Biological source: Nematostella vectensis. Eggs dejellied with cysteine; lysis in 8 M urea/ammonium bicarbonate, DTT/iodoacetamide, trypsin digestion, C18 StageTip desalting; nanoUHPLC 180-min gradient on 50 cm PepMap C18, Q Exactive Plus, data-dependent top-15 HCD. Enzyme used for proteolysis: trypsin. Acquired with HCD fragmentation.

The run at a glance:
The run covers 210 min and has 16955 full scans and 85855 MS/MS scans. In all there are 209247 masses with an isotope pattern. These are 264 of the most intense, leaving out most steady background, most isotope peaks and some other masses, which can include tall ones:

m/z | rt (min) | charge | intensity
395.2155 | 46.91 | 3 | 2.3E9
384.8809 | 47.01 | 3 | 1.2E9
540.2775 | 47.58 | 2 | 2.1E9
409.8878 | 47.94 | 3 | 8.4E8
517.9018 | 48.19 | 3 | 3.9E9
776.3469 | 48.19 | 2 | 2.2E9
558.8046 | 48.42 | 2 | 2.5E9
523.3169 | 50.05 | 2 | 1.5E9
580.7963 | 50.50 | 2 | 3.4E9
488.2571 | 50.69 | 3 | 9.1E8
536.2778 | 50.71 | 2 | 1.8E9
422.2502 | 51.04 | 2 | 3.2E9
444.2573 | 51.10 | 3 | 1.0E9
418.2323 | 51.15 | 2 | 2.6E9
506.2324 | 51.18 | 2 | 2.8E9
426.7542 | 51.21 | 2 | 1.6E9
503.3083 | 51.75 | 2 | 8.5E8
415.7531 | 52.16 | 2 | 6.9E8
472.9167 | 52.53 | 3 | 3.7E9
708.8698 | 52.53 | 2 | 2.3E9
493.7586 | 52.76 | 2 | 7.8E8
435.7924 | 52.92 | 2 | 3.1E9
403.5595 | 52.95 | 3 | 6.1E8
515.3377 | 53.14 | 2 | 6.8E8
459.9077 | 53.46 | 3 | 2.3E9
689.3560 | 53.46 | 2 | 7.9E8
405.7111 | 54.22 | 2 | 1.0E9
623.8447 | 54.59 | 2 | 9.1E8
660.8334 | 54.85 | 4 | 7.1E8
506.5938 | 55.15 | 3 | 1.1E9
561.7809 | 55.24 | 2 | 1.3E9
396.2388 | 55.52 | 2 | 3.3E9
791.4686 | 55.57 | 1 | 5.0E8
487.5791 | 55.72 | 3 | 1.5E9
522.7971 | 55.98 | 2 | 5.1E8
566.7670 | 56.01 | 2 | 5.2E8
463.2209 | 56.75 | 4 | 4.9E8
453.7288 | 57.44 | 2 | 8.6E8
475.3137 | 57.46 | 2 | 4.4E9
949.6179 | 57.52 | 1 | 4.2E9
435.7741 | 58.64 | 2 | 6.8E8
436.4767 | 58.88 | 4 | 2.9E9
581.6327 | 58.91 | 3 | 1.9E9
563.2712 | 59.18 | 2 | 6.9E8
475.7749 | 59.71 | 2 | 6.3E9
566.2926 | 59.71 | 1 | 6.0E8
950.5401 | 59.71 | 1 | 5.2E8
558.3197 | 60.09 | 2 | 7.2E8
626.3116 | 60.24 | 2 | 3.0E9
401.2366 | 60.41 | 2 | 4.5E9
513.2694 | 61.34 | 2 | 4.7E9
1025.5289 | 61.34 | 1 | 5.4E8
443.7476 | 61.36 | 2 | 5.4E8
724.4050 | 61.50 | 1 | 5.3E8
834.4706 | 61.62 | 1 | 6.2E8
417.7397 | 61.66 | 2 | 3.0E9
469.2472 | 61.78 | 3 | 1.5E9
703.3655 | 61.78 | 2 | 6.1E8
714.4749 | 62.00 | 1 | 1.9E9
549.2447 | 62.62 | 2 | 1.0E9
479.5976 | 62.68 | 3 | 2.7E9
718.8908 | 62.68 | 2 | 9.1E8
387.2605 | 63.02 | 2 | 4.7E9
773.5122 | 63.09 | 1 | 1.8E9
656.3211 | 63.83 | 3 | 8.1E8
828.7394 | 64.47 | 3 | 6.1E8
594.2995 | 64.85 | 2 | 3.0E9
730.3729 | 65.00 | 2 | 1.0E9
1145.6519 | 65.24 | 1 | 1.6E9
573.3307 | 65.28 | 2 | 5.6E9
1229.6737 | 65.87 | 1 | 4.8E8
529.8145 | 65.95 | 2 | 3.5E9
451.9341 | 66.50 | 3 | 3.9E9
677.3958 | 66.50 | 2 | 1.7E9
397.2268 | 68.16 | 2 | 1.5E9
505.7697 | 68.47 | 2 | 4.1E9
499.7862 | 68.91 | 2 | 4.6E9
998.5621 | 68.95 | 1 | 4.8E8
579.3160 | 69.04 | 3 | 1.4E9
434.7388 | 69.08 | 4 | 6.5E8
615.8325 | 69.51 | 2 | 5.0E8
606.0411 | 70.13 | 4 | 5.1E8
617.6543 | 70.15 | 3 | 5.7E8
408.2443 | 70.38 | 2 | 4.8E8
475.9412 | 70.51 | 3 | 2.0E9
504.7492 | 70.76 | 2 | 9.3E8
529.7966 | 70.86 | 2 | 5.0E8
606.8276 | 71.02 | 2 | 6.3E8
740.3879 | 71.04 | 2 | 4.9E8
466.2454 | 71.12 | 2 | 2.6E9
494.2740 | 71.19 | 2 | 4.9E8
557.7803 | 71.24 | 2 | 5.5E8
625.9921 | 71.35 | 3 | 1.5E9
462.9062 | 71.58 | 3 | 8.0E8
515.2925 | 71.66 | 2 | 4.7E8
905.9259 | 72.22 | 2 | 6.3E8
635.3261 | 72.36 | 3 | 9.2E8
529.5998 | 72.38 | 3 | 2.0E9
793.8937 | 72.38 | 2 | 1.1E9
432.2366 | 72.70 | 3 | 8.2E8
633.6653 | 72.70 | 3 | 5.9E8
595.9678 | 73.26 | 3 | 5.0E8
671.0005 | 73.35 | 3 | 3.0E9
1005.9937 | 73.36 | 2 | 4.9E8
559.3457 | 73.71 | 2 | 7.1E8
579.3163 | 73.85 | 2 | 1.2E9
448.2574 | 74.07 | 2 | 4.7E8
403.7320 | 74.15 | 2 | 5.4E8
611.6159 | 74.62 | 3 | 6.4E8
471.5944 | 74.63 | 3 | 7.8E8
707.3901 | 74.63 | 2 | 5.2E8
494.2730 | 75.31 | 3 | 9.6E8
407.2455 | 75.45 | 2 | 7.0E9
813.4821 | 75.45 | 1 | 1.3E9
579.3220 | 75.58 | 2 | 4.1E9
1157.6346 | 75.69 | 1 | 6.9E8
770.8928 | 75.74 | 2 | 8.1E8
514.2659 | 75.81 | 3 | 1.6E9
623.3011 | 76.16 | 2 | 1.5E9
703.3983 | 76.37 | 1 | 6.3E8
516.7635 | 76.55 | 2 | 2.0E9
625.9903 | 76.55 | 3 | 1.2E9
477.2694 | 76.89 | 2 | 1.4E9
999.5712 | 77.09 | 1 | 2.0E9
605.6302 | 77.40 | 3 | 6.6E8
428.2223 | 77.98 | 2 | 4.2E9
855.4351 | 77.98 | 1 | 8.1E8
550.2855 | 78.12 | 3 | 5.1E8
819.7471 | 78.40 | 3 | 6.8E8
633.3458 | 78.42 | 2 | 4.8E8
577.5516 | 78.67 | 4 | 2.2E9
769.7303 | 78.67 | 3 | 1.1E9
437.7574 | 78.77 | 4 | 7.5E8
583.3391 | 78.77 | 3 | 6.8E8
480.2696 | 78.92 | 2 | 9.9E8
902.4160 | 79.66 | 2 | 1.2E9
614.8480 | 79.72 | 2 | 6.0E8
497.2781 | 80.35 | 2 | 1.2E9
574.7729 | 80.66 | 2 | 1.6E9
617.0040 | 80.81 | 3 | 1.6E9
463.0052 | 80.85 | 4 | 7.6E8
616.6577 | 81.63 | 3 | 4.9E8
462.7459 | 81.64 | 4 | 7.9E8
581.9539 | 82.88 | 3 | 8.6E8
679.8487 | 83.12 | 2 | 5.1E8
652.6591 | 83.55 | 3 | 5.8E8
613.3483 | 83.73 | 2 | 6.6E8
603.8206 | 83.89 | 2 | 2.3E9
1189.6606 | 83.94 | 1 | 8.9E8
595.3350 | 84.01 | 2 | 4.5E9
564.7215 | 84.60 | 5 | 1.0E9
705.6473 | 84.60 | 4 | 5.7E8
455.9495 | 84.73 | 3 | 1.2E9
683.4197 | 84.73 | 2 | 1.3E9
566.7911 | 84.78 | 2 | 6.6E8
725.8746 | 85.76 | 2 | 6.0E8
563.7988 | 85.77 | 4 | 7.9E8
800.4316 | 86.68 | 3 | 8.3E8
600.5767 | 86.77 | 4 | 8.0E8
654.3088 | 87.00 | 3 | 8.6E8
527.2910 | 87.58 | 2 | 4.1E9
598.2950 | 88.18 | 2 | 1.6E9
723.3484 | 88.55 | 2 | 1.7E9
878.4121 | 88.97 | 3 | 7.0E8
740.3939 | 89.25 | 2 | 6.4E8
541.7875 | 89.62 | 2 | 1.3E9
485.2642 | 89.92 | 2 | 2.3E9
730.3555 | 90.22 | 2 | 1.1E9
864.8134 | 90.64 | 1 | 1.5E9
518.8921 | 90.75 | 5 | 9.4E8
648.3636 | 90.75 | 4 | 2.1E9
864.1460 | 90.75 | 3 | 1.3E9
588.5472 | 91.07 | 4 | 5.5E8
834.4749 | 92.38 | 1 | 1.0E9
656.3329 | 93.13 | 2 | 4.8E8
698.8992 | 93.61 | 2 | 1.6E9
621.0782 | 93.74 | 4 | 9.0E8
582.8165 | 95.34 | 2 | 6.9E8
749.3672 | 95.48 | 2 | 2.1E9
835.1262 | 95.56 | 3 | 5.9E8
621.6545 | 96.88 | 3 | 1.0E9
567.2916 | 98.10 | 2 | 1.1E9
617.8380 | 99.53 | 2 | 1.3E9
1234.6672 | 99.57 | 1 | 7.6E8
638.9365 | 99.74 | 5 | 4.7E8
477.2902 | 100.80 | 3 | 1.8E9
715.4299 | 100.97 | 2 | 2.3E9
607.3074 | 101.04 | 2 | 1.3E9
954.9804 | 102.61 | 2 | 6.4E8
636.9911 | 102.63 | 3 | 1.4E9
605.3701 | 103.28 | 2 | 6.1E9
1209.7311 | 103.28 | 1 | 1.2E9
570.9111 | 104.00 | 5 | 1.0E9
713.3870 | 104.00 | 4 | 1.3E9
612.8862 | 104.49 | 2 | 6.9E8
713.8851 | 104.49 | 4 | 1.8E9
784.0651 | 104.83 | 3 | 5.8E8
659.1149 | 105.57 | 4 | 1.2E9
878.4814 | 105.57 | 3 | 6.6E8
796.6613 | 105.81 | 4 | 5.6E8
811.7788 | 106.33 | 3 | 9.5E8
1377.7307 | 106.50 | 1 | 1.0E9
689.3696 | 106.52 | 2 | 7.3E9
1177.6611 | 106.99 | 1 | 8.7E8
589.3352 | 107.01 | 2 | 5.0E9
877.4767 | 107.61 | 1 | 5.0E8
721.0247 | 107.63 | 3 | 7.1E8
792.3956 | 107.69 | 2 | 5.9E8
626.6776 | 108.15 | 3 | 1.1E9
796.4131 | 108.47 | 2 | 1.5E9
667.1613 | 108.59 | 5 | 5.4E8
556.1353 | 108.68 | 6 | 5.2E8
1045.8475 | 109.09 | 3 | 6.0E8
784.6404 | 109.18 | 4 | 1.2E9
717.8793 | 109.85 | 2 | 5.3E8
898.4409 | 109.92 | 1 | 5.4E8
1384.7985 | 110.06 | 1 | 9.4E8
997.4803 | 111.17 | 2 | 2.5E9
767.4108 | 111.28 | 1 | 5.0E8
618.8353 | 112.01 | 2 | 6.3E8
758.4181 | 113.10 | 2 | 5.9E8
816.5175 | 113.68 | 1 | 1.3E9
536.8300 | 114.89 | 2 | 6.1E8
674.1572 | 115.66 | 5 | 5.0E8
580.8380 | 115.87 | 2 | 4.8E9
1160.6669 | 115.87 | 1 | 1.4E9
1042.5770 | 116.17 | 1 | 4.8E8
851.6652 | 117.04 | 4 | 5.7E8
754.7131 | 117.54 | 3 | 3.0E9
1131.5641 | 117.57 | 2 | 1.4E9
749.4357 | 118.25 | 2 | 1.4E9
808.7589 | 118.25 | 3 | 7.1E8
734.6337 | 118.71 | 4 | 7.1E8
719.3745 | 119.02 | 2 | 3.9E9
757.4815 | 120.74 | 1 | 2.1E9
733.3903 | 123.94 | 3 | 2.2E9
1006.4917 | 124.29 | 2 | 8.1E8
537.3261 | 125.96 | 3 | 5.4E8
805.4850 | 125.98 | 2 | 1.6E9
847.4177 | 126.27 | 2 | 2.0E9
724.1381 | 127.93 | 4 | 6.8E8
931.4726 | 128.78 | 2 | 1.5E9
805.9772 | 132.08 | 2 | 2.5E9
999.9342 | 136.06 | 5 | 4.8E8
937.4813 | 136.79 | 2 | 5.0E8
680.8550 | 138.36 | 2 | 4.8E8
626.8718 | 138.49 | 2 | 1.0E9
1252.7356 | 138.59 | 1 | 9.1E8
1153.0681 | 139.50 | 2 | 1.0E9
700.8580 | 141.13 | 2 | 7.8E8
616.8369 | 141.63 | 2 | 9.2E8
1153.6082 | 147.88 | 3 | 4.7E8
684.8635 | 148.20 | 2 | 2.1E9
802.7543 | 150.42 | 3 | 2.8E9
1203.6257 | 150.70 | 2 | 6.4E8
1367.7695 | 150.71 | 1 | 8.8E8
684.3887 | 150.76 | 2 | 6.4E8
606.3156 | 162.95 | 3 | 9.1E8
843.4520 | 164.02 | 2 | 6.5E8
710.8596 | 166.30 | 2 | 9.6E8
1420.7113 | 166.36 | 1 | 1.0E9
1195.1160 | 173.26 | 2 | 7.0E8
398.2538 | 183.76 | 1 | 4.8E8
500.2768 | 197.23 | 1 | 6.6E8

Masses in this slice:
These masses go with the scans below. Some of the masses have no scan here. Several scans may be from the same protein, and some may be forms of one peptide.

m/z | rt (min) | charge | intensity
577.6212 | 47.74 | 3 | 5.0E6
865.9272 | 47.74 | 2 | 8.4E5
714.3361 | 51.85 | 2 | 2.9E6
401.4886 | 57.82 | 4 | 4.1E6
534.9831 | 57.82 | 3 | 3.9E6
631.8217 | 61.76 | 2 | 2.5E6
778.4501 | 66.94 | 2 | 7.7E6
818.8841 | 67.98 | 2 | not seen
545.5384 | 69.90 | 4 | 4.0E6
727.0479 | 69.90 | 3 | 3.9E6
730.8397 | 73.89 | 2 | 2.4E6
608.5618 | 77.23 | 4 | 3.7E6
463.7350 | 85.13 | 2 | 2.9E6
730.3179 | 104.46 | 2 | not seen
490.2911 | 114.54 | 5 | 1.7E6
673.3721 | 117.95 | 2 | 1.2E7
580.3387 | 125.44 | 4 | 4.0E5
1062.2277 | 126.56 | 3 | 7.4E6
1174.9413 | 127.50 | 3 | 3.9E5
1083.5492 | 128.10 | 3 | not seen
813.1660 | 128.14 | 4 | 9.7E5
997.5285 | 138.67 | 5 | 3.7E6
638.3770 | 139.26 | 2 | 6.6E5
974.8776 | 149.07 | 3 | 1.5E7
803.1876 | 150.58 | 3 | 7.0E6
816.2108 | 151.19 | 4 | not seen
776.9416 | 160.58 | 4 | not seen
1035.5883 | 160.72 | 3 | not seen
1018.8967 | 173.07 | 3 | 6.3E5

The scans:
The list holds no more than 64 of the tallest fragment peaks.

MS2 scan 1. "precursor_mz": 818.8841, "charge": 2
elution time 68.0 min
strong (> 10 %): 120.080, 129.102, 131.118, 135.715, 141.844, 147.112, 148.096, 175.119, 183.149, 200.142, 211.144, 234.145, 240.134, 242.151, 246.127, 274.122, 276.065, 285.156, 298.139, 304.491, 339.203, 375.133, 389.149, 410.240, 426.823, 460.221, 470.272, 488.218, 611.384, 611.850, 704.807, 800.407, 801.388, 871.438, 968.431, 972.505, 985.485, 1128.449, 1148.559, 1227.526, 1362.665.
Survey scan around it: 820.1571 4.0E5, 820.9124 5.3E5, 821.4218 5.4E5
Fragment assignments: 129.102: y1-H2O, 147.112: y1, 234.145: y2, 246.127: a2, 274.122: b2, 375.133: internal C(+57.02)DV, 389.149: b3, 460.221: a4, 470.272: y4, 488.218: b4, 800.407: y7, 871.438: y8, 985.485: y9, 1148.559: y10, 1362.665: y12
Candidate: LC(+57.02)DVYNAAMQHVSK selected as M+1
Confidence: 99%
Protein: FACT complex subunit (NEMVEDRAFT_v1g247576, A7SV15)

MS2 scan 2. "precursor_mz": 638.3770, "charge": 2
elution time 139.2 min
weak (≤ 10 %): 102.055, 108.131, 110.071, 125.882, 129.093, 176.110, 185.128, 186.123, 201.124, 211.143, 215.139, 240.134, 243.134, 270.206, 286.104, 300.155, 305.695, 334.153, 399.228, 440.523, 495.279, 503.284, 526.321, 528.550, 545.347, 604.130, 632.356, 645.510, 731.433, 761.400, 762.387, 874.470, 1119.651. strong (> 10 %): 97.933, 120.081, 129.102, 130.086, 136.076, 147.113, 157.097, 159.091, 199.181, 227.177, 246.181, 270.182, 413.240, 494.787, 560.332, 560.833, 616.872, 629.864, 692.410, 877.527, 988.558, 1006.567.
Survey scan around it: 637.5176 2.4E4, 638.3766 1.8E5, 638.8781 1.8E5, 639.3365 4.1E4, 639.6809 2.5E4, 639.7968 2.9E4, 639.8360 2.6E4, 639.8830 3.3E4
Fragment assignments: 102.055: immonium E, 120.081: immonium F, 129.102: a1, 130.086: y1-NH3, 147.113: y1, 157.097: b1, 159.091: immonium W, 186.123: internal GK, 215.139: internal LE-CO, 243.134: internal LE, 246.181: y2, 270.182: b2, 300.155: internal LEG, 334.153: internal FW, 399.228: b3, 494.787: y8-H2O²⁺, 495.279: y8-NH3²⁺, 545.347: y4, 560.332: y9²⁺, 560.833: y9²⁺ iso1, 629.864: precursor-NH3²⁺, 692.410: y5, 877.527: y7, 988.558: y8-H2O, 1006.567: y8, 1119.651: y9
Candidate: (+43.01)-LLEGKFWLVK
Confidence: 90%
Protein: Uncharacterized protein (NEMVEDRAFT_v1g243071, A7S5U8)

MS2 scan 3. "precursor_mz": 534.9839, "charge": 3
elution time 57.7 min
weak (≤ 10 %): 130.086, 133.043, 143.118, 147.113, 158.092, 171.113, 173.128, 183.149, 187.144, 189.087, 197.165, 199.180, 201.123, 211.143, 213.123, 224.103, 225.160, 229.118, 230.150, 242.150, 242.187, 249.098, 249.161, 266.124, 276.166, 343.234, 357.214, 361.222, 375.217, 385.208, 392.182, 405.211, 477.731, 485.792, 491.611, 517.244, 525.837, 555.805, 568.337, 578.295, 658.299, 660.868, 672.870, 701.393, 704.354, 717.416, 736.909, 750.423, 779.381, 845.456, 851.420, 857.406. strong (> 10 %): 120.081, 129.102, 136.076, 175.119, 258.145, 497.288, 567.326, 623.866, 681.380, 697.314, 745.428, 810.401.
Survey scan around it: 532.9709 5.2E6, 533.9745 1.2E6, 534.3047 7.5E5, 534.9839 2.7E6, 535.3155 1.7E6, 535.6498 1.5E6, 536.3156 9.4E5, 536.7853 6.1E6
Fragment assignments: 136.076: immonium Y, 158.092: y1-NH3, 175.119: y1, 225.160: b2-NH3, 242.187: b2, 357.214: b3, 392.182: internal DLY, 485.792: y8²⁺, 497.288: y12³⁺, 567.326: y9²⁺, 623.866: y10²⁺, 672.870: y11-NH3²⁺, 681.380: y11²⁺, 701.393: y6, 736.909: y12-NH3²⁺, 745.428: y12²⁺
Candidate: LKDLYIRPSITQR
Confidence: 99%
Protein: FACT complex subunit (NEMVEDRAFT_v1g247576, A7SV15)

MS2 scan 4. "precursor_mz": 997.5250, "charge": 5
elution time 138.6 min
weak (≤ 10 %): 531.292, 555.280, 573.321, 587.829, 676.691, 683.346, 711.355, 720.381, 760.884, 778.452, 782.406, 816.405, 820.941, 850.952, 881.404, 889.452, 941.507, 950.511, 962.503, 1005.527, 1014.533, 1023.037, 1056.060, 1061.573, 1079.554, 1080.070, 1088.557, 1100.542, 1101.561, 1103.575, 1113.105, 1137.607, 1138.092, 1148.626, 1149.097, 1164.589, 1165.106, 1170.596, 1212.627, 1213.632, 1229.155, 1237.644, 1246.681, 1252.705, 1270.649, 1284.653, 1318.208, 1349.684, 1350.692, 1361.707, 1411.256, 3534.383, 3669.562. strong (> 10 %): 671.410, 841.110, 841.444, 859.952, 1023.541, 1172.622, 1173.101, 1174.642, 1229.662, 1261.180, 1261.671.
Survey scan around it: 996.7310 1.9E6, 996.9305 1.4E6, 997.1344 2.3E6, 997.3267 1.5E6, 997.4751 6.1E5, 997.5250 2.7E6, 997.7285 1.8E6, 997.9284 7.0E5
Fragment assignments: no ion series assigned
Candidate: unassigned

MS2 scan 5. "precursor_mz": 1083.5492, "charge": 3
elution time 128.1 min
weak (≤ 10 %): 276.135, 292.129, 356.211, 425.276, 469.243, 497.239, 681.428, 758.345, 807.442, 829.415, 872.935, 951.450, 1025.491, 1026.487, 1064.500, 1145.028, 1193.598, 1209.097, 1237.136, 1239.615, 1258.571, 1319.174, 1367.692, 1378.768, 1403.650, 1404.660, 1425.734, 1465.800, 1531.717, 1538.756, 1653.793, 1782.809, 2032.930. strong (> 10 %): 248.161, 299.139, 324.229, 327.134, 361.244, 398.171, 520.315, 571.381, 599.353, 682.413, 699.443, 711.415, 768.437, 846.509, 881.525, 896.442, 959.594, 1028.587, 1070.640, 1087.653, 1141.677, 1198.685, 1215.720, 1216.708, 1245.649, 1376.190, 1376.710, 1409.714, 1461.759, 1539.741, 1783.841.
Fragment assignments: 248.161: y2, 276.135: internal FQ, 292.129: internal YQ, 299.139: a2, 324.229: internal PII, 327.134: b2, 361.244: y3, 398.171: b3, 425.276: internal PIIT, 469.243: a4, 497.239: b4, 571.381: y5, 599.353: y10-H2O²⁺, 681.428: y6-H2O, 682.413: y6-NH3, 699.443: y6, 758.345: b6, 846.509: y7, 951.450: b8-NH3, 959.594: y8, 1087.653: y9, 1145.028: b19²⁺, 1198.685: y10-NH3, 1215.720: y10, 1237.136: y21-NH3²⁺, 1239.615: b10, 1245.649: y21²⁺, 1319.174: y22²⁺, 1367.692: y23-NH3²⁺, 1376.190: y23²⁺, 1378.768: y11, 1409.714: b12, 1425.734: y24²⁺, 1465.800: y12, 1538.756: b13, 1653.793: b14, 2032.930: b17
Candidate: YYAVNFPLRDGIEDESYQQIFQPIITK selected as M+1
Confidence: 99%
Protein: histone deacetylase (NEMVEDRAFT_v1g79092, A7RFA3)

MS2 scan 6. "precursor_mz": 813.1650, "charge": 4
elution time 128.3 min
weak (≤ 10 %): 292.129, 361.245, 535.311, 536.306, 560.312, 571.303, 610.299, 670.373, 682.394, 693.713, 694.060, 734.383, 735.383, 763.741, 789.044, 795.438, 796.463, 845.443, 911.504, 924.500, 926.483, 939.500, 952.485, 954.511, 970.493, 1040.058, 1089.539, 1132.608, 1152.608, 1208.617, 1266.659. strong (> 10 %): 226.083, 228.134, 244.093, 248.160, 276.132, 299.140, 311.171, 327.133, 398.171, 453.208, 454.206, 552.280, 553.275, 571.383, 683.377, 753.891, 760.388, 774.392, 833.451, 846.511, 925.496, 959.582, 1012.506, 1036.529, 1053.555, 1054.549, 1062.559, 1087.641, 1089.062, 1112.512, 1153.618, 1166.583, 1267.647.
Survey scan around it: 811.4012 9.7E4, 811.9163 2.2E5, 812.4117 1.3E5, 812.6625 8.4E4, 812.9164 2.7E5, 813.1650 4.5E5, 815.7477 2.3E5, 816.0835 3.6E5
Fragment assignments: 248.160: y2, 299.140: a2, 327.133: b2, 361.245: y3, 398.171: b3, 571.383: y5, 846.511: y7, 959.582: y8, 1087.641: y9
Candidate: YYAVNFPLRDGIEDESYQQIFQPIITK selected as M+2
Confidence: 85%
Protein: histone deacetylase (NEMVEDRAFT_v1g79092, A7RFA3)

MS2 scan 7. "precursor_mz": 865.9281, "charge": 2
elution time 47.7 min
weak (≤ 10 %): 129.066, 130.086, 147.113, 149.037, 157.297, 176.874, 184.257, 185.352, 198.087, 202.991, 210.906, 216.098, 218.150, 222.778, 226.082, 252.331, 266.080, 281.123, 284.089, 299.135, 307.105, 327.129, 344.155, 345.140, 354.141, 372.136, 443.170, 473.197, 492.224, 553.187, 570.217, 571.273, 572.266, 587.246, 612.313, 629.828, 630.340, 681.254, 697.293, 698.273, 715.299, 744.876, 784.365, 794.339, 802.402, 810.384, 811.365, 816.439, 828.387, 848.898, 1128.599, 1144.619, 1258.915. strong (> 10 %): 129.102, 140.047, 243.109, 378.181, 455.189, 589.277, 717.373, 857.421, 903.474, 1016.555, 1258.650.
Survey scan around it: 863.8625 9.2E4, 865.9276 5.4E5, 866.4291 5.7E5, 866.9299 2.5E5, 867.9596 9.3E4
Fragment assignments: 129.066: b2, 129.102: y1-H2O, 130.086: y1-NH3, 147.113: y1, 198.087: internal NT-H2O, 216.098: internal NT, 218.150: y2, 226.082: b3-NH3, 243.109: b3, 327.129: b4-NH3, 344.155: b4, 345.140: internal NTE, 372.136: internal PNC(+57.02), 378.181: y3, 443.170: internal PNC(+57.02)A, 455.189: b5-H2O, 473.197: b5, 492.224: y4, 570.217: b6-NH3, 587.246: b6, 589.277: y5, 629.828: y11²⁺, 697.293: b7-H2O, 698.273: b7-NH3, 715.299: b7, 717.373: y6, 744.876: y13²⁺, 784.365: b15-NH3²⁺, 810.384: b8-H2O, 811.365: b8-NH3, 816.439: y7, 828.387: b8, 857.421: precursor-NH3²⁺, 903.474: y8, 1016.555: y9, 1144.619: y10, 1258.650: y11
Candidate: GANTENQISVKPNC(+57.02)AK
Confidence: 99%
Protein: a variant or close relative of Uncharacterized protein (NEMVEDRAFT_v1g243071, A7S5U8)

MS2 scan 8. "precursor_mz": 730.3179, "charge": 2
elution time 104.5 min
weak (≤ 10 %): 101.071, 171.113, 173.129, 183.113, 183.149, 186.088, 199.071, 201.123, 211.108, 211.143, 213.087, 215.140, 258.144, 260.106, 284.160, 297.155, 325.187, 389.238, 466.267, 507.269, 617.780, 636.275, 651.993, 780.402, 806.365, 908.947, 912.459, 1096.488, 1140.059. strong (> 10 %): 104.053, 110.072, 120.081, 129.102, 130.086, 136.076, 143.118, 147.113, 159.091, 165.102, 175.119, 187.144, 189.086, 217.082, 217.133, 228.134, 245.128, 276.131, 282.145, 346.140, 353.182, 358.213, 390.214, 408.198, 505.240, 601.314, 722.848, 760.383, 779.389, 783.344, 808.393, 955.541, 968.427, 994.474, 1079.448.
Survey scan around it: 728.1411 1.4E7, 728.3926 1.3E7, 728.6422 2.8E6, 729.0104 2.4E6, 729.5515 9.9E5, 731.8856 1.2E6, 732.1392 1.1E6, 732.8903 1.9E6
Fragment assignments: 101.071: immonium Q, 104.053: immonium M, 120.081: immonium F, 129.102: y1-H2O, 130.086: y1-NH3, 147.113: y1, 159.091: immonium W, 189.086: a2, 199.071: b2-H2O, 217.082: b2, 346.140: b3-H2O, 390.214: y3, 505.240: y4, 636.275: y5, 783.344: y6, 968.427: y8, 1096.488: y9
Candidate: DTFQGQFMDGWK
Confidence: 99%
Protein: FACT complex subunit (NEMVEDRAFT_v1g247576, A7SV15)

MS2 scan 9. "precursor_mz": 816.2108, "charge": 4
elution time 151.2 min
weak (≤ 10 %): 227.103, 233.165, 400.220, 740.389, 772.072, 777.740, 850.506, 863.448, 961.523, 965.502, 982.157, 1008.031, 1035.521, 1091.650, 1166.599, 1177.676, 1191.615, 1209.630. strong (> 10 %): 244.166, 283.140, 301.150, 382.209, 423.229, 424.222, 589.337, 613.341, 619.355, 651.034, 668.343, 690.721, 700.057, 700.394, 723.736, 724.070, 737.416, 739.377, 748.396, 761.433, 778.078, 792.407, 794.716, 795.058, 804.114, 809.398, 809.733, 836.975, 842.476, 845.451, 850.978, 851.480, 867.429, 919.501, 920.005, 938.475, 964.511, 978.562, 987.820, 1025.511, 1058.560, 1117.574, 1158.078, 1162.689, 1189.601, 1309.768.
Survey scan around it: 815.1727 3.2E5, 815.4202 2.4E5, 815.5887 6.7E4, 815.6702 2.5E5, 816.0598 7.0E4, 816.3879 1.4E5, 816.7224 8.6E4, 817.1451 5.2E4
Fragment assignments: 382.209: b3-NH3, 613.341: b16³⁺, 651.034: b17³⁺, 700.057: b18³⁺, 700.394: b18³⁺ iso1, 723.736: b19³⁺, 724.070: b19³⁺ iso1, 737.416: y6, 761.433: b20³⁺, 804.114: b21³⁺, 842.476: b15-NH3²⁺, 850.506: y7, 850.978: b15²⁺, 851.480: b15²⁺ iso1, 919.501: b16²⁺, 920.005: b16²⁺ iso1, 961.523: y8-NH3, 978.562: y8, 1091.650: y9, 1162.689: y10, 1309.768: y11
Candidate: RLEAALIPFRDFASLHLFALQLLINSYK selected as M+2
Confidence: 70%
Protein: Uncharacterized protein (NEMVEDRAFT_v1g243071, A7S5U8), if the peptide is right

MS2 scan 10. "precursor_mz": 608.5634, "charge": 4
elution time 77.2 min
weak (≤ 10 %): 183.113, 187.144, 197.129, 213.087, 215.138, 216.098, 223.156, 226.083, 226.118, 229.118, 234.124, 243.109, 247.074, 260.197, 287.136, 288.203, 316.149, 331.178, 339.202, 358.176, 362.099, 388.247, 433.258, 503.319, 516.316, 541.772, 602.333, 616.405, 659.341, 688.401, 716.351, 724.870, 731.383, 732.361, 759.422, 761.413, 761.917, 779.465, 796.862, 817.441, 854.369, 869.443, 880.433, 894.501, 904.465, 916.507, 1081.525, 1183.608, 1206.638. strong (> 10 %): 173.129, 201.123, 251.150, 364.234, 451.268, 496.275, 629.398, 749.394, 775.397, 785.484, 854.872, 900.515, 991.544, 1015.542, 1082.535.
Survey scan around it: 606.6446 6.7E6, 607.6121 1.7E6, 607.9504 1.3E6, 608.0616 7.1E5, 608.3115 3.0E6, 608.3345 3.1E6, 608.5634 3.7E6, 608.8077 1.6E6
Fragment assignments: 223.156: a2, 251.150: b2, 260.197: y2, 364.234: b3, 433.258: b4-H2O, 451.268: b4, 496.275: y8²⁺, 503.319: y4, 616.405: y5, 659.341: y11-NH3²⁺, 716.351: y12-NH3²⁺, 724.870: y12²⁺, 731.383: b7-H2O, 732.361: b7-NH3, 749.394: b7, 775.397: y13²⁺, 779.465: y6, 880.433: b8, 894.501: y7, 991.544: y8, 1081.525: y19-NH3²⁺, 1206.638: y10
Candidate: LHISPSNMTNQNTPDYLDKIK selected as M+2
Confidence: 99%
Protein: histone deacetylase (NEMVEDRAFT_v1g79092, A7RFA3)

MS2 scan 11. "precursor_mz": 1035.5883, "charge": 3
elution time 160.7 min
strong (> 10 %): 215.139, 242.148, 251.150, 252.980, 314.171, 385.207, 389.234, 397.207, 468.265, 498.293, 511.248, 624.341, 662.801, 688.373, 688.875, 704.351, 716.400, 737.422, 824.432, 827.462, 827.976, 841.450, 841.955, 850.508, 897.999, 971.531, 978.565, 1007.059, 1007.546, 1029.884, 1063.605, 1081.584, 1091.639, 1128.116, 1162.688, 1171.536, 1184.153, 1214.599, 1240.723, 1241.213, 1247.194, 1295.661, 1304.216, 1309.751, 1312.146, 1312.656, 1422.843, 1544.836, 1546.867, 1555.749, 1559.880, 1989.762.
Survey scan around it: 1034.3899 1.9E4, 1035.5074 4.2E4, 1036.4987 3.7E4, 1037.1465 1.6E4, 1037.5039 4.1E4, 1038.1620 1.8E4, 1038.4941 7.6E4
Fragment assignments: 215.139: a2, 242.148: internal LQ, 251.150: internal LH, 314.171: b3, 385.207: b4, 397.207: y3, 498.293: b5, 511.248: y4, 624.341: y5, 737.422: y6, 827.976: y14-H2O²⁺, 841.450: b15²⁺, 841.955: b15²⁺ iso1, 850.508: y7, 897.999: b16²⁺, 971.531: b17²⁺, 978.565: y8, 1007.059: b18²⁺, 1063.605: b19²⁺, 1091.639: y9, 1162.688: y10, 1184.153: b21²⁺, 1240.723: b22²⁺, 1247.194: y21²⁺, 1309.751: y11, 1422.843: y12, 1544.836: b14, 1559.880: y13
Candidate: LEAALIPFRDFASLHLFALQLLINSYK selected as M+1
Confidence: 99%
Protein: Uncharacterized protein (NEMVEDRAFT_v1g243071, A7S5U8)

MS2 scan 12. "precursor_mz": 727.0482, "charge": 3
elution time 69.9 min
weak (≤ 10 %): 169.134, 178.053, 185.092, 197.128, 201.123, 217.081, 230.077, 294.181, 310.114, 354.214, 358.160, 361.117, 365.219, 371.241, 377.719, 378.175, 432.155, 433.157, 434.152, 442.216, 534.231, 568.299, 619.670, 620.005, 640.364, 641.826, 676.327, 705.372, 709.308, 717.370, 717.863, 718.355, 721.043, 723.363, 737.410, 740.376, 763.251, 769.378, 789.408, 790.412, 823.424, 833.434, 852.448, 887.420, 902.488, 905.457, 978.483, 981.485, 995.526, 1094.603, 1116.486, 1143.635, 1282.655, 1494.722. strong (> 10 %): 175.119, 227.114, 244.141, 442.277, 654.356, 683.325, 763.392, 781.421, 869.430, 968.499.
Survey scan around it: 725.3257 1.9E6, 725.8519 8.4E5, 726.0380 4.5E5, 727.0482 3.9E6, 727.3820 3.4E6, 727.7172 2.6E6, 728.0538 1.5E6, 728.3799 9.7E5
Fragment assignments: 169.134: internal PV-CO, 175.119: y1, 197.128: internal PV, 201.123: internal SL, 217.081: internal SE, 227.114: b2-NH3, 244.141: b2, 354.214: y3-NH3, 371.241: y3, 377.719: b7²⁺, 442.277: y4, 640.364: b12²⁺, 654.356: y6, 721.043: precursor-H2O³⁺, 737.410: b7-NH3, 763.392: b14²⁺, 769.378: y7, 869.430: b16²⁺, 968.499: y18²⁺
Candidate: SRPGSLRPIVSEMDPDAPVR
Confidence: 90%
Protein: Nuclear pore complex protein (NEMVEDRAFT_v1g160160, A7RLJ0)

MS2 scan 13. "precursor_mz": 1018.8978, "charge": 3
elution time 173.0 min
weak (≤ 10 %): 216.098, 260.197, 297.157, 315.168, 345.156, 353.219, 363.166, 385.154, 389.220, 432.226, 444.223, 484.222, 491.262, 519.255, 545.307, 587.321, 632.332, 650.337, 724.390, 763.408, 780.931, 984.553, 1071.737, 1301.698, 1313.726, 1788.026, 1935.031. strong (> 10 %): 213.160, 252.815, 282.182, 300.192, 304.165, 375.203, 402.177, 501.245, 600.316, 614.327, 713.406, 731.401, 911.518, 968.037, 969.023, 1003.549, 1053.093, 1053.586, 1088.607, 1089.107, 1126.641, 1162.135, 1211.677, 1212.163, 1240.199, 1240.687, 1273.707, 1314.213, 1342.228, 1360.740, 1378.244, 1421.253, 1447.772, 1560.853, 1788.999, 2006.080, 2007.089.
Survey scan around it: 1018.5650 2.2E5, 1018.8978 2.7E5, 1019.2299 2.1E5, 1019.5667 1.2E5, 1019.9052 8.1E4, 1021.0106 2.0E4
Fragment assignments: 213.160: b2, 216.098: internal SAG, 260.197: y2, 282.182: b3-H2O, 300.192: b3, 304.165: internal FGV, 353.219: b4-H2O, 363.166: internal SAGF, 375.203: internal FNI, 389.220: internal FAVA, 432.226: internal VAFN, 614.327: b7-H2O, 632.332: b7, 713.406: y6, 724.390: y13²⁺, 731.401: b8, 780.931: y14²⁺, 911.518: y8, 968.037: y17²⁺, 1003.549: y18²⁺, 1053.093: y19²⁺, 1088.607: y20²⁺, 1089.107: y20²⁺ iso1, 1126.641: y10, 1162.135: y21²⁺, 1211.677: y22²⁺, 1240.199: y23²⁺, 1273.707: y11, 1313.726: y24²⁺, 1342.228: y25²⁺, 1360.740: y12, 1421.253: y27²⁺, 1447.772: y13, 1560.853: y14, 1788.026: y16, 1935.031: y17, 2006.080: y18, 2007.089: y18 iso1
Candidate: VLSAGFGVFAVAFNIISSFSKPTPNEILK selected as M+1
Confidence: 99%
Protein: Uncharacterized protein (NEMVEDRAFT_v1g243071, A7S5U8)

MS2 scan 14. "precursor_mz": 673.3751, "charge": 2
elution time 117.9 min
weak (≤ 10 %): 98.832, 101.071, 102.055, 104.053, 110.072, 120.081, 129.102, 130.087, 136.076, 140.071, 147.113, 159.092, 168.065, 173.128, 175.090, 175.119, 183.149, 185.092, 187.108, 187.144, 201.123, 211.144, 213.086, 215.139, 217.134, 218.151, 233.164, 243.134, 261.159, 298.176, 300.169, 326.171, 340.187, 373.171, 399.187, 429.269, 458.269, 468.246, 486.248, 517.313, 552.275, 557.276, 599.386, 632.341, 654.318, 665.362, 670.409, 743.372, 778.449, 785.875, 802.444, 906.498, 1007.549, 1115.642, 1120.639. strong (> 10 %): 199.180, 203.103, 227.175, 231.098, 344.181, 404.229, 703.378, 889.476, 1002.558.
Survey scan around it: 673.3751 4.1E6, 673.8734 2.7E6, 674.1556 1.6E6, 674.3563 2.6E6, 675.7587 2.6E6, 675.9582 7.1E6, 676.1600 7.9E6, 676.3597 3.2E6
Fragment assignments: 102.055: immonium E, 129.102: y1-H2O, 130.087: y1-NH3, 147.113: y1, 159.092: immonium W, 187.108: internal SV, 199.180: internal LI-CO, 201.123: y2-NH3, 203.103: a2, 213.086: b2-H2O, 215.139: internal EL-CO, 218.151: y2, 227.175: internal LI, 231.098: b2, 243.134: internal EL, 300.169: internal LW, 326.171: b3-H2O, 344.181: b3, 373.171: internal SVAD, 404.229: y3, 517.313: y4, 632.341: y5, 703.378: y6, 802.444: y7, 889.476: y8, 1002.558: y9, 1115.642: y10
Candidate: TELISVADLWAK
Confidence: 99%
Protein: Uncharacterized protein (NEMVEDRAFT_v1g243071, A7S5U8)

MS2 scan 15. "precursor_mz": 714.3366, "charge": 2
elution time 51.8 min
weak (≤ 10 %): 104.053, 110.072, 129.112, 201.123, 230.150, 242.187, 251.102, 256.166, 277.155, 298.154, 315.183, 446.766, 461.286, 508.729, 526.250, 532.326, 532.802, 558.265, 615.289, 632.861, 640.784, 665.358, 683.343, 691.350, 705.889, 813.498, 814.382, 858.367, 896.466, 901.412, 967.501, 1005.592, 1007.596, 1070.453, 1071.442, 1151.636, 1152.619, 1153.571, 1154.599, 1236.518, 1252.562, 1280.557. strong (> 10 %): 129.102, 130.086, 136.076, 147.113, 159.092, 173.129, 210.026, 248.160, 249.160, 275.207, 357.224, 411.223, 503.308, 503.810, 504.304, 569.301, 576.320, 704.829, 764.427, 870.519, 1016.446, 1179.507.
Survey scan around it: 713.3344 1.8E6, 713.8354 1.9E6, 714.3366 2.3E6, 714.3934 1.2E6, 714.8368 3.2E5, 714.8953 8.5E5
Fragment assignments: 104.053: immonium M, 129.102: y1-H2O, 129.112: immonium R, 130.086: y1-NH3, 136.076: immonium Y, 147.113: y1, 173.129: a2, 201.123: b2, 230.150: y2-H2O, 248.160: y2, 357.224: b3, 411.223: y3, 508.729: b9²⁺, 526.250: y4, 569.301: b5, 640.784: b11²⁺, 683.343: b6, 704.829: precursor-H2O²⁺, 814.382: b7, 858.367: y7, 901.412: b8, 1016.446: b9, 1070.453: y9, 1179.507: b10, 1252.562: a11, 1280.557: b11
Candidate: SIRPDNMSDYTK selected as M+1
Confidence: 99%
Protein: histone deacetylase (NEMVEDRAFT_v1g79092, A7RFA3)

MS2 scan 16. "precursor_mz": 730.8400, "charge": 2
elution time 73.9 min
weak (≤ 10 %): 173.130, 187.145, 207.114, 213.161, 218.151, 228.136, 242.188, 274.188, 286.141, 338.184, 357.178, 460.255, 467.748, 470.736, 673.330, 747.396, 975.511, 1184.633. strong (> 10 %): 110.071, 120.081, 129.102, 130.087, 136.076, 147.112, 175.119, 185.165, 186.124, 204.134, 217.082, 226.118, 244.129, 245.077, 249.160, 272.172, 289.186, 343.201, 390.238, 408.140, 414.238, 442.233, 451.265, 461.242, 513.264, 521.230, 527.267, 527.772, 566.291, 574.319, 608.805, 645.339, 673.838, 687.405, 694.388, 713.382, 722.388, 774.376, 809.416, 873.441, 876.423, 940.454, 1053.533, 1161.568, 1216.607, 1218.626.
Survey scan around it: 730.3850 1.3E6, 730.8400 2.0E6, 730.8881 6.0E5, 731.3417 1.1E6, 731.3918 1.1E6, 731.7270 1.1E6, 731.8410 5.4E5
Fragment assignments: 136.076: immonium Y, 175.119: y1, 217.082: a2, 244.129: internal DK, 245.077: b2, 338.184: y2, 408.140: b3, 451.265: y3, 470.736: y7²⁺, 521.230: b4, 527.267: y8²⁺, 527.772: y8²⁺ iso1, 566.291: y4, 608.805: y9²⁺, 673.330: y10²⁺, 673.838: y10²⁺ iso1, 694.388: y5, 809.416: y6, 940.454: y7, 1053.533: y8, 1216.607: y9
Candidate: DEYIMDKDIYR
Confidence: 99%
Protein: Uncharacterized protein (NEMVEDRAFT_v1g243071, A7S5U8)

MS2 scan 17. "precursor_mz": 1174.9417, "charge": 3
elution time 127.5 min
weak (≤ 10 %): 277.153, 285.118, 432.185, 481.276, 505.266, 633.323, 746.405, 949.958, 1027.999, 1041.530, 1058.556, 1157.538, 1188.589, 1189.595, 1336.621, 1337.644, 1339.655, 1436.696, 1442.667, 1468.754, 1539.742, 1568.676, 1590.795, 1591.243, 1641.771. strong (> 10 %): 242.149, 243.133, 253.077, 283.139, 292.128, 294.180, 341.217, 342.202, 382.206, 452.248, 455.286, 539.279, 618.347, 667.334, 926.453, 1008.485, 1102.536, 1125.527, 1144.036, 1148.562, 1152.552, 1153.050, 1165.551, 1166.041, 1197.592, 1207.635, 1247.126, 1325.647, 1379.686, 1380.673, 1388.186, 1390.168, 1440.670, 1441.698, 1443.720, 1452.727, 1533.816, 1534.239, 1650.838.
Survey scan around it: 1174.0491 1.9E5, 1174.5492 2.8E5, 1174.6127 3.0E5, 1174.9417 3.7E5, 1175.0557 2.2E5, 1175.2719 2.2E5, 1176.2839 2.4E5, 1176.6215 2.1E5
Fragment assignments: 242.149: internal LAG, 283.139: internal PNA, 341.217: internal VLQ, 342.202: b3, 382.206: internal PNAV, 455.286: b4, 481.276: internal PNAVV, 618.347: b5, 746.405: b6, 1188.589: y22-H2O²⁺, 1197.592: y22²⁺, 1207.635: y10, 1247.126: y23²⁺, 1339.655: y25²⁺, 1379.686: y12, 1388.186: y26²⁺, 1443.720: y27-NH3²⁺, 1650.838: y15
Candidate: VIEIYQPNAVVLQC(+57.02)GADSLAGDRLGC(+57.02)FNLSLK selected as M+2
Confidence: 85%
Protein: histone deacetylase (NEMVEDRAFT_v1g79092, A7RFA3)

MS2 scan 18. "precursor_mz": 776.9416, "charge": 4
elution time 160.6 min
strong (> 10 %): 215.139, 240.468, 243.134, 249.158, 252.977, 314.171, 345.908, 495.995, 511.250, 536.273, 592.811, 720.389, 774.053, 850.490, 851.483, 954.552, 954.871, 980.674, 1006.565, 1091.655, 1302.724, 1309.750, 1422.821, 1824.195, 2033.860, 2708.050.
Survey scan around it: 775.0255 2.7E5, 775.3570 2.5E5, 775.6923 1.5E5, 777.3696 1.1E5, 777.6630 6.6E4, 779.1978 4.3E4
Fragment assignments: 215.139: a2, 243.134: b2, 314.171: b3, 511.250: y4, 720.389: y6-NH3, 850.490: y7, 954.552: y25³⁺, 1091.655: y9, 1309.750: y11, 1422.821: y12
Candidate: LEAALIPFRDFASLHLFALQLLINSYK selected as M+1
Confidence: 90%
Protein: Uncharacterized protein (NEMVEDRAFT_v1g243071, A7S5U8)

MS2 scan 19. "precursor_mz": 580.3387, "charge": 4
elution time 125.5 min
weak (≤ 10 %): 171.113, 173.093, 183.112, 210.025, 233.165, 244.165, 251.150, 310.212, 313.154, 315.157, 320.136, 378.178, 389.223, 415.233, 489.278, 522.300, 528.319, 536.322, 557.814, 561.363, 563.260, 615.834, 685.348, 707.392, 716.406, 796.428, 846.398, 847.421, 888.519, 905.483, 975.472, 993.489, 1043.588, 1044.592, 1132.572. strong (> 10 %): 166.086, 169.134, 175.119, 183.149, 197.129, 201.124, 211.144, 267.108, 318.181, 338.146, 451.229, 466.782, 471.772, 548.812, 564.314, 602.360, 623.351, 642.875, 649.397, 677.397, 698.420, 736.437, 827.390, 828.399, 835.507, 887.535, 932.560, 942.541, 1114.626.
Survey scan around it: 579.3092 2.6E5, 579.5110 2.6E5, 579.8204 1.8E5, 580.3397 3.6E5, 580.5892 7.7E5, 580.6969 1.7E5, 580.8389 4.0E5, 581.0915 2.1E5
Fragment assignments: 267.108: b2, 318.181: internal LFG, 320.136: b3-H2O, 338.146: b3, 415.233: internal PLFG, 451.229: b4, 471.772: y8²⁺, 522.300: y9²⁺, 528.319: internal PLFGI, 536.322: a5, 548.812: y10-H2O²⁺, 557.814: y10²⁺, 561.363: y5, 564.314: b5, 642.875: y12²⁺, 677.397: b6, 698.420: y6, 707.392: y13-H2O²⁺, 716.406: y13²⁺, 887.535: b8, 942.541: y8, 1043.588: y9, 1044.592: y9 iso1, 1114.626: y10
Candidate: HEAIILPLFGIATPFHISTIK
Confidence: 99%
Protein: FACT complex subunit (NEMVEDRAFT_v1g247576, A7SV15)

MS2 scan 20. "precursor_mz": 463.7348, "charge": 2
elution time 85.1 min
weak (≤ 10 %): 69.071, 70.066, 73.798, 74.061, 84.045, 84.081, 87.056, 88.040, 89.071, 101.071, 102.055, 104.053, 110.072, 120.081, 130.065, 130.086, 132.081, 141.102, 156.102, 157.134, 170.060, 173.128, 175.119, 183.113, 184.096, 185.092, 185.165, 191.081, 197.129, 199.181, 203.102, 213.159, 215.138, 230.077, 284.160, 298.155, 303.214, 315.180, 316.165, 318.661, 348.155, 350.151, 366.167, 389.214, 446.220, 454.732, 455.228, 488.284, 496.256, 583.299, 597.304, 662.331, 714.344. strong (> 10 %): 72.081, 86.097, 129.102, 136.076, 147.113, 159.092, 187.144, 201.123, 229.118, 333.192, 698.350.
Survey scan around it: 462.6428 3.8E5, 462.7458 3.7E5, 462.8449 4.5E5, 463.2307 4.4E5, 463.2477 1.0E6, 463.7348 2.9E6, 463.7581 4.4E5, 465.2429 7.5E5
Fragment assignments: 74.061: immonium T, 84.081: immonium K-NH3, 86.097: immonium L/I, 88.040: a1, 129.102: y1-H2O, 130.086: y1-NH3, 136.076: immonium Y, 147.113: y1, 159.092: immonium W, 185.092: internal TT-H2O, 187.144: internal LT-CO, 197.129: internal LT-H2O, 201.123: a2, 203.102: internal TT, 215.138: internal LT, 229.118: b2, 315.180: y2-H2O, 316.165: y2-NH3, 333.192: y2, 348.155: internal TTY-H2O, 350.151: internal YW, 366.167: internal TTY, 454.732: precursor-H2O²⁺, 496.256: y3, 597.304: y4, 698.350: y5
Candidate: DLTTYWK
Confidence: 99%
Protein: Uncharacterized protein (NEMVEDRAFT_v1g243071, A7S5U8)

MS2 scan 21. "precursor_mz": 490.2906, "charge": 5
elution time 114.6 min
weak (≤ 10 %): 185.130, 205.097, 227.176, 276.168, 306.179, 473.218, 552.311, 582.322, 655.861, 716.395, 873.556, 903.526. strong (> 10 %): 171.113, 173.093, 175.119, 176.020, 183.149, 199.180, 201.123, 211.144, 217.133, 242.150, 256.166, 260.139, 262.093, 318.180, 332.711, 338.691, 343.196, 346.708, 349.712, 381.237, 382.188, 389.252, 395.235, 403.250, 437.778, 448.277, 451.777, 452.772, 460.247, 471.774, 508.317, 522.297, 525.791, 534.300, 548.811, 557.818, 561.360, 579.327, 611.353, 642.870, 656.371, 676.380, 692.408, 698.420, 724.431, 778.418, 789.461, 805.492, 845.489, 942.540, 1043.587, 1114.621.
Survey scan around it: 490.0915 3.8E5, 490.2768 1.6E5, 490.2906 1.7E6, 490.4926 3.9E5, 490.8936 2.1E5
Fragment assignments: 171.113: internal GI, 173.093: internal AT, 183.149: internal LP-CO, 185.130: internal AI, 199.180: internal II-CO, 201.123: internal IS, 205.097: internal FG, 211.144: internal LP, 227.176: internal II, 242.150: internal GIA, 318.180: internal LFG, 343.196: internal GIAT, 346.708: b6²⁺, 349.712: y6²⁺, 382.188: internal PFH, 403.250: b7²⁺, 448.277: y4, 451.777: b8²⁺, 471.774: y8²⁺, 508.317: b9²⁺, 522.297: y9²⁺, 548.811: y10-H2O²⁺, 557.818: y10²⁺, 561.360: y5, 579.327: b5, 642.870: y12²⁺, 692.408: b6, 698.420: y6, 716.395: y13²⁺, 805.492: b7, 845.489: y7, 942.540: y8, 1043.587: y9, 1114.621: y10
Candidate: KHEAIILPLFGIATPFHISTIK selected as M+1
Confidence: 99%
Protein: FACT complex subunit (NEMVEDRAFT_v1g247576, A7SV15)

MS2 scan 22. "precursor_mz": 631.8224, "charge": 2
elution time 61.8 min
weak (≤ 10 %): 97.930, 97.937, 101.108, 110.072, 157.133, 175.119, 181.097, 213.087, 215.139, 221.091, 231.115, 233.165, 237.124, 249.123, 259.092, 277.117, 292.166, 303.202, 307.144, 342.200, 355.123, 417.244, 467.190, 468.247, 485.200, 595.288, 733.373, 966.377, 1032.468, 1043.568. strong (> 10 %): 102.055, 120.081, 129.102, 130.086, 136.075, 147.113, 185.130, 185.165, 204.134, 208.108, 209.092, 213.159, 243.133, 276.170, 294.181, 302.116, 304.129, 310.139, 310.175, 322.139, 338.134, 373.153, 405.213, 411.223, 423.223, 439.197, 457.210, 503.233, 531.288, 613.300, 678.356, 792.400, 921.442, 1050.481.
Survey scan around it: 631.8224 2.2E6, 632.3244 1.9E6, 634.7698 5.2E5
Fragment assignments: 101.108: immonium K, 102.055: immonium E, 129.102: y1-H2O, 130.086: y1-NH3, 147.113: y1, 185.165: a2, 204.134: y2, 213.159: b2, 342.200: b3, 792.400: y8, 921.442: y9, 1032.468: y10-H2O, 1050.481: y10
Candidate: LVEEMNASGKGK
Confidence: 65%
Protein: FACT complex subunit (NEMVEDRAFT_v1g247576, A7SV15), if the peptide is right

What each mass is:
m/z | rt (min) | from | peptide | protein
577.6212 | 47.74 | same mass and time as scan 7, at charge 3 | GANTENQISVKPNC(+57.02)AK | a variant or close relative of Uncharacterized protein (A7S5U8)
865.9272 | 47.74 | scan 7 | GANTENQISVKPNC(+57.02)AK | a variant or close relative of Uncharacterized protein (A7S5U8)
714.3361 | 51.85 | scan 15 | SIRPDNMSDYTK selected as M+1 | histone deacetylase (A7RFA3)
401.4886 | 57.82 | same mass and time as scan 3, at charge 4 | LKDLYIRPSITQR | FACT complex subunit (A7SV15)
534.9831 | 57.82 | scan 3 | LKDLYIRPSITQR | FACT complex subunit (A7SV15)
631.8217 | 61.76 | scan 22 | LVEEMNASGKGK (uncertain) | FACT complex subunit (A7SV15), if the peptide is right
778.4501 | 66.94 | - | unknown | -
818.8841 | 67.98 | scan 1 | LC(+57.02)DVYNAAMQHVSK selected as M+1 | FACT complex subunit (A7SV15)
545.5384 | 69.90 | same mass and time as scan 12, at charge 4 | SRPGSLRPIVSEMDPDAPVR | Nuclear pore complex protein (A7RLJ0)
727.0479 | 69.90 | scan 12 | SRPGSLRPIVSEMDPDAPVR | Nuclear pore complex protein (A7RLJ0)
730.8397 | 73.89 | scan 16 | DEYIMDKDIYR | Uncharacterized protein (A7S5U8)
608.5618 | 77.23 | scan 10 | LHISPSNMTNQNTPDYLDKIK selected as M+2 | histone deacetylase (A7RFA3)
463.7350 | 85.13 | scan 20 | DLTTYWK | Uncharacterized protein (A7S5U8)
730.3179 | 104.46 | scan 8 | DTFQGQFMDGWK | FACT complex subunit (A7SV15)
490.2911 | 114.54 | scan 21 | KHEAIILPLFGIATPFHISTIK selected as M+1 | FACT complex subunit (A7SV15)
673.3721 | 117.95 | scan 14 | TELISVADLWAK | Uncharacterized protein (A7S5U8)
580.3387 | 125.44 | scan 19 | HEAIILPLFGIATPFHISTIK | FACT complex subunit (A7SV15)
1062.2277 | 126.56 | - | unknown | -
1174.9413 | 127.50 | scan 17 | VIEIYQPNAVVLQC(+57.02)GADSLAGDRLGC(+57.02)FNLSLK selected as M+2 | histone deacetylase (A7RFA3)
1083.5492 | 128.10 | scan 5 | YYAVNFPLRDGIEDESYQQIFQPIITK selected as M+1 | histone deacetylase (A7RFA3)
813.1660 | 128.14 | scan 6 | YYAVNFPLRDGIEDESYQQIFQPIITK selected as M+2 | histone deacetylase (A7RFA3)
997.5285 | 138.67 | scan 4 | unknown | -
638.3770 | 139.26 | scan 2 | (+43.01)-LLEGKFWLVK | Uncharacterized protein (A7S5U8)
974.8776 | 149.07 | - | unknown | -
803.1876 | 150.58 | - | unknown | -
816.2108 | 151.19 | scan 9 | RLEAALIPFRDFASLHLFALQLLINSYK selected as M+2 (uncertain) | Uncharacterized protein (A7S5U8), if the peptide is right
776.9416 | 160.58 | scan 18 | LEAALIPFRDFASLHLFALQLLINSYK selected as M+1 | Uncharacterized protein (A7S5U8)
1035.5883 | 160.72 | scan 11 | LEAALIPFRDFASLHLFALQLLINSYK selected as M+1 | Uncharacterized protein (A7S5U8)
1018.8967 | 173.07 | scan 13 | VLSAGFGVFAVAFNIISSFSKPTPNEILK selected as M+1 | Uncharacterized protein (A7S5U8)

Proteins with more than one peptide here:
- Scans 1, 3, 8, 19 and 21: 5 peptides of FACT complex subunit (NEMVEDRAFT_v1g247576, A7SV15). These scans cover residues 149-160, 332-345, 545-566 and 673-685 of its 1043 residues. Scan 22 may belong here too.
- Scans 2, 7, 11, 13, 14, 16, 18 and 20: 7 peptides of Uncharacterized protein (NEMVEDRAFT_v1g243071, A7S5U8) or of its close relatives. Scan 9 may belong here too.
- Scans 5, 6, 10, 15 and 17: 4 peptides of histone deacetylase (NEMVEDRAFT_v1g79092, A7RFA3). These scans cover residues 79-90, 222-280 and 344-364 of its 442 residues.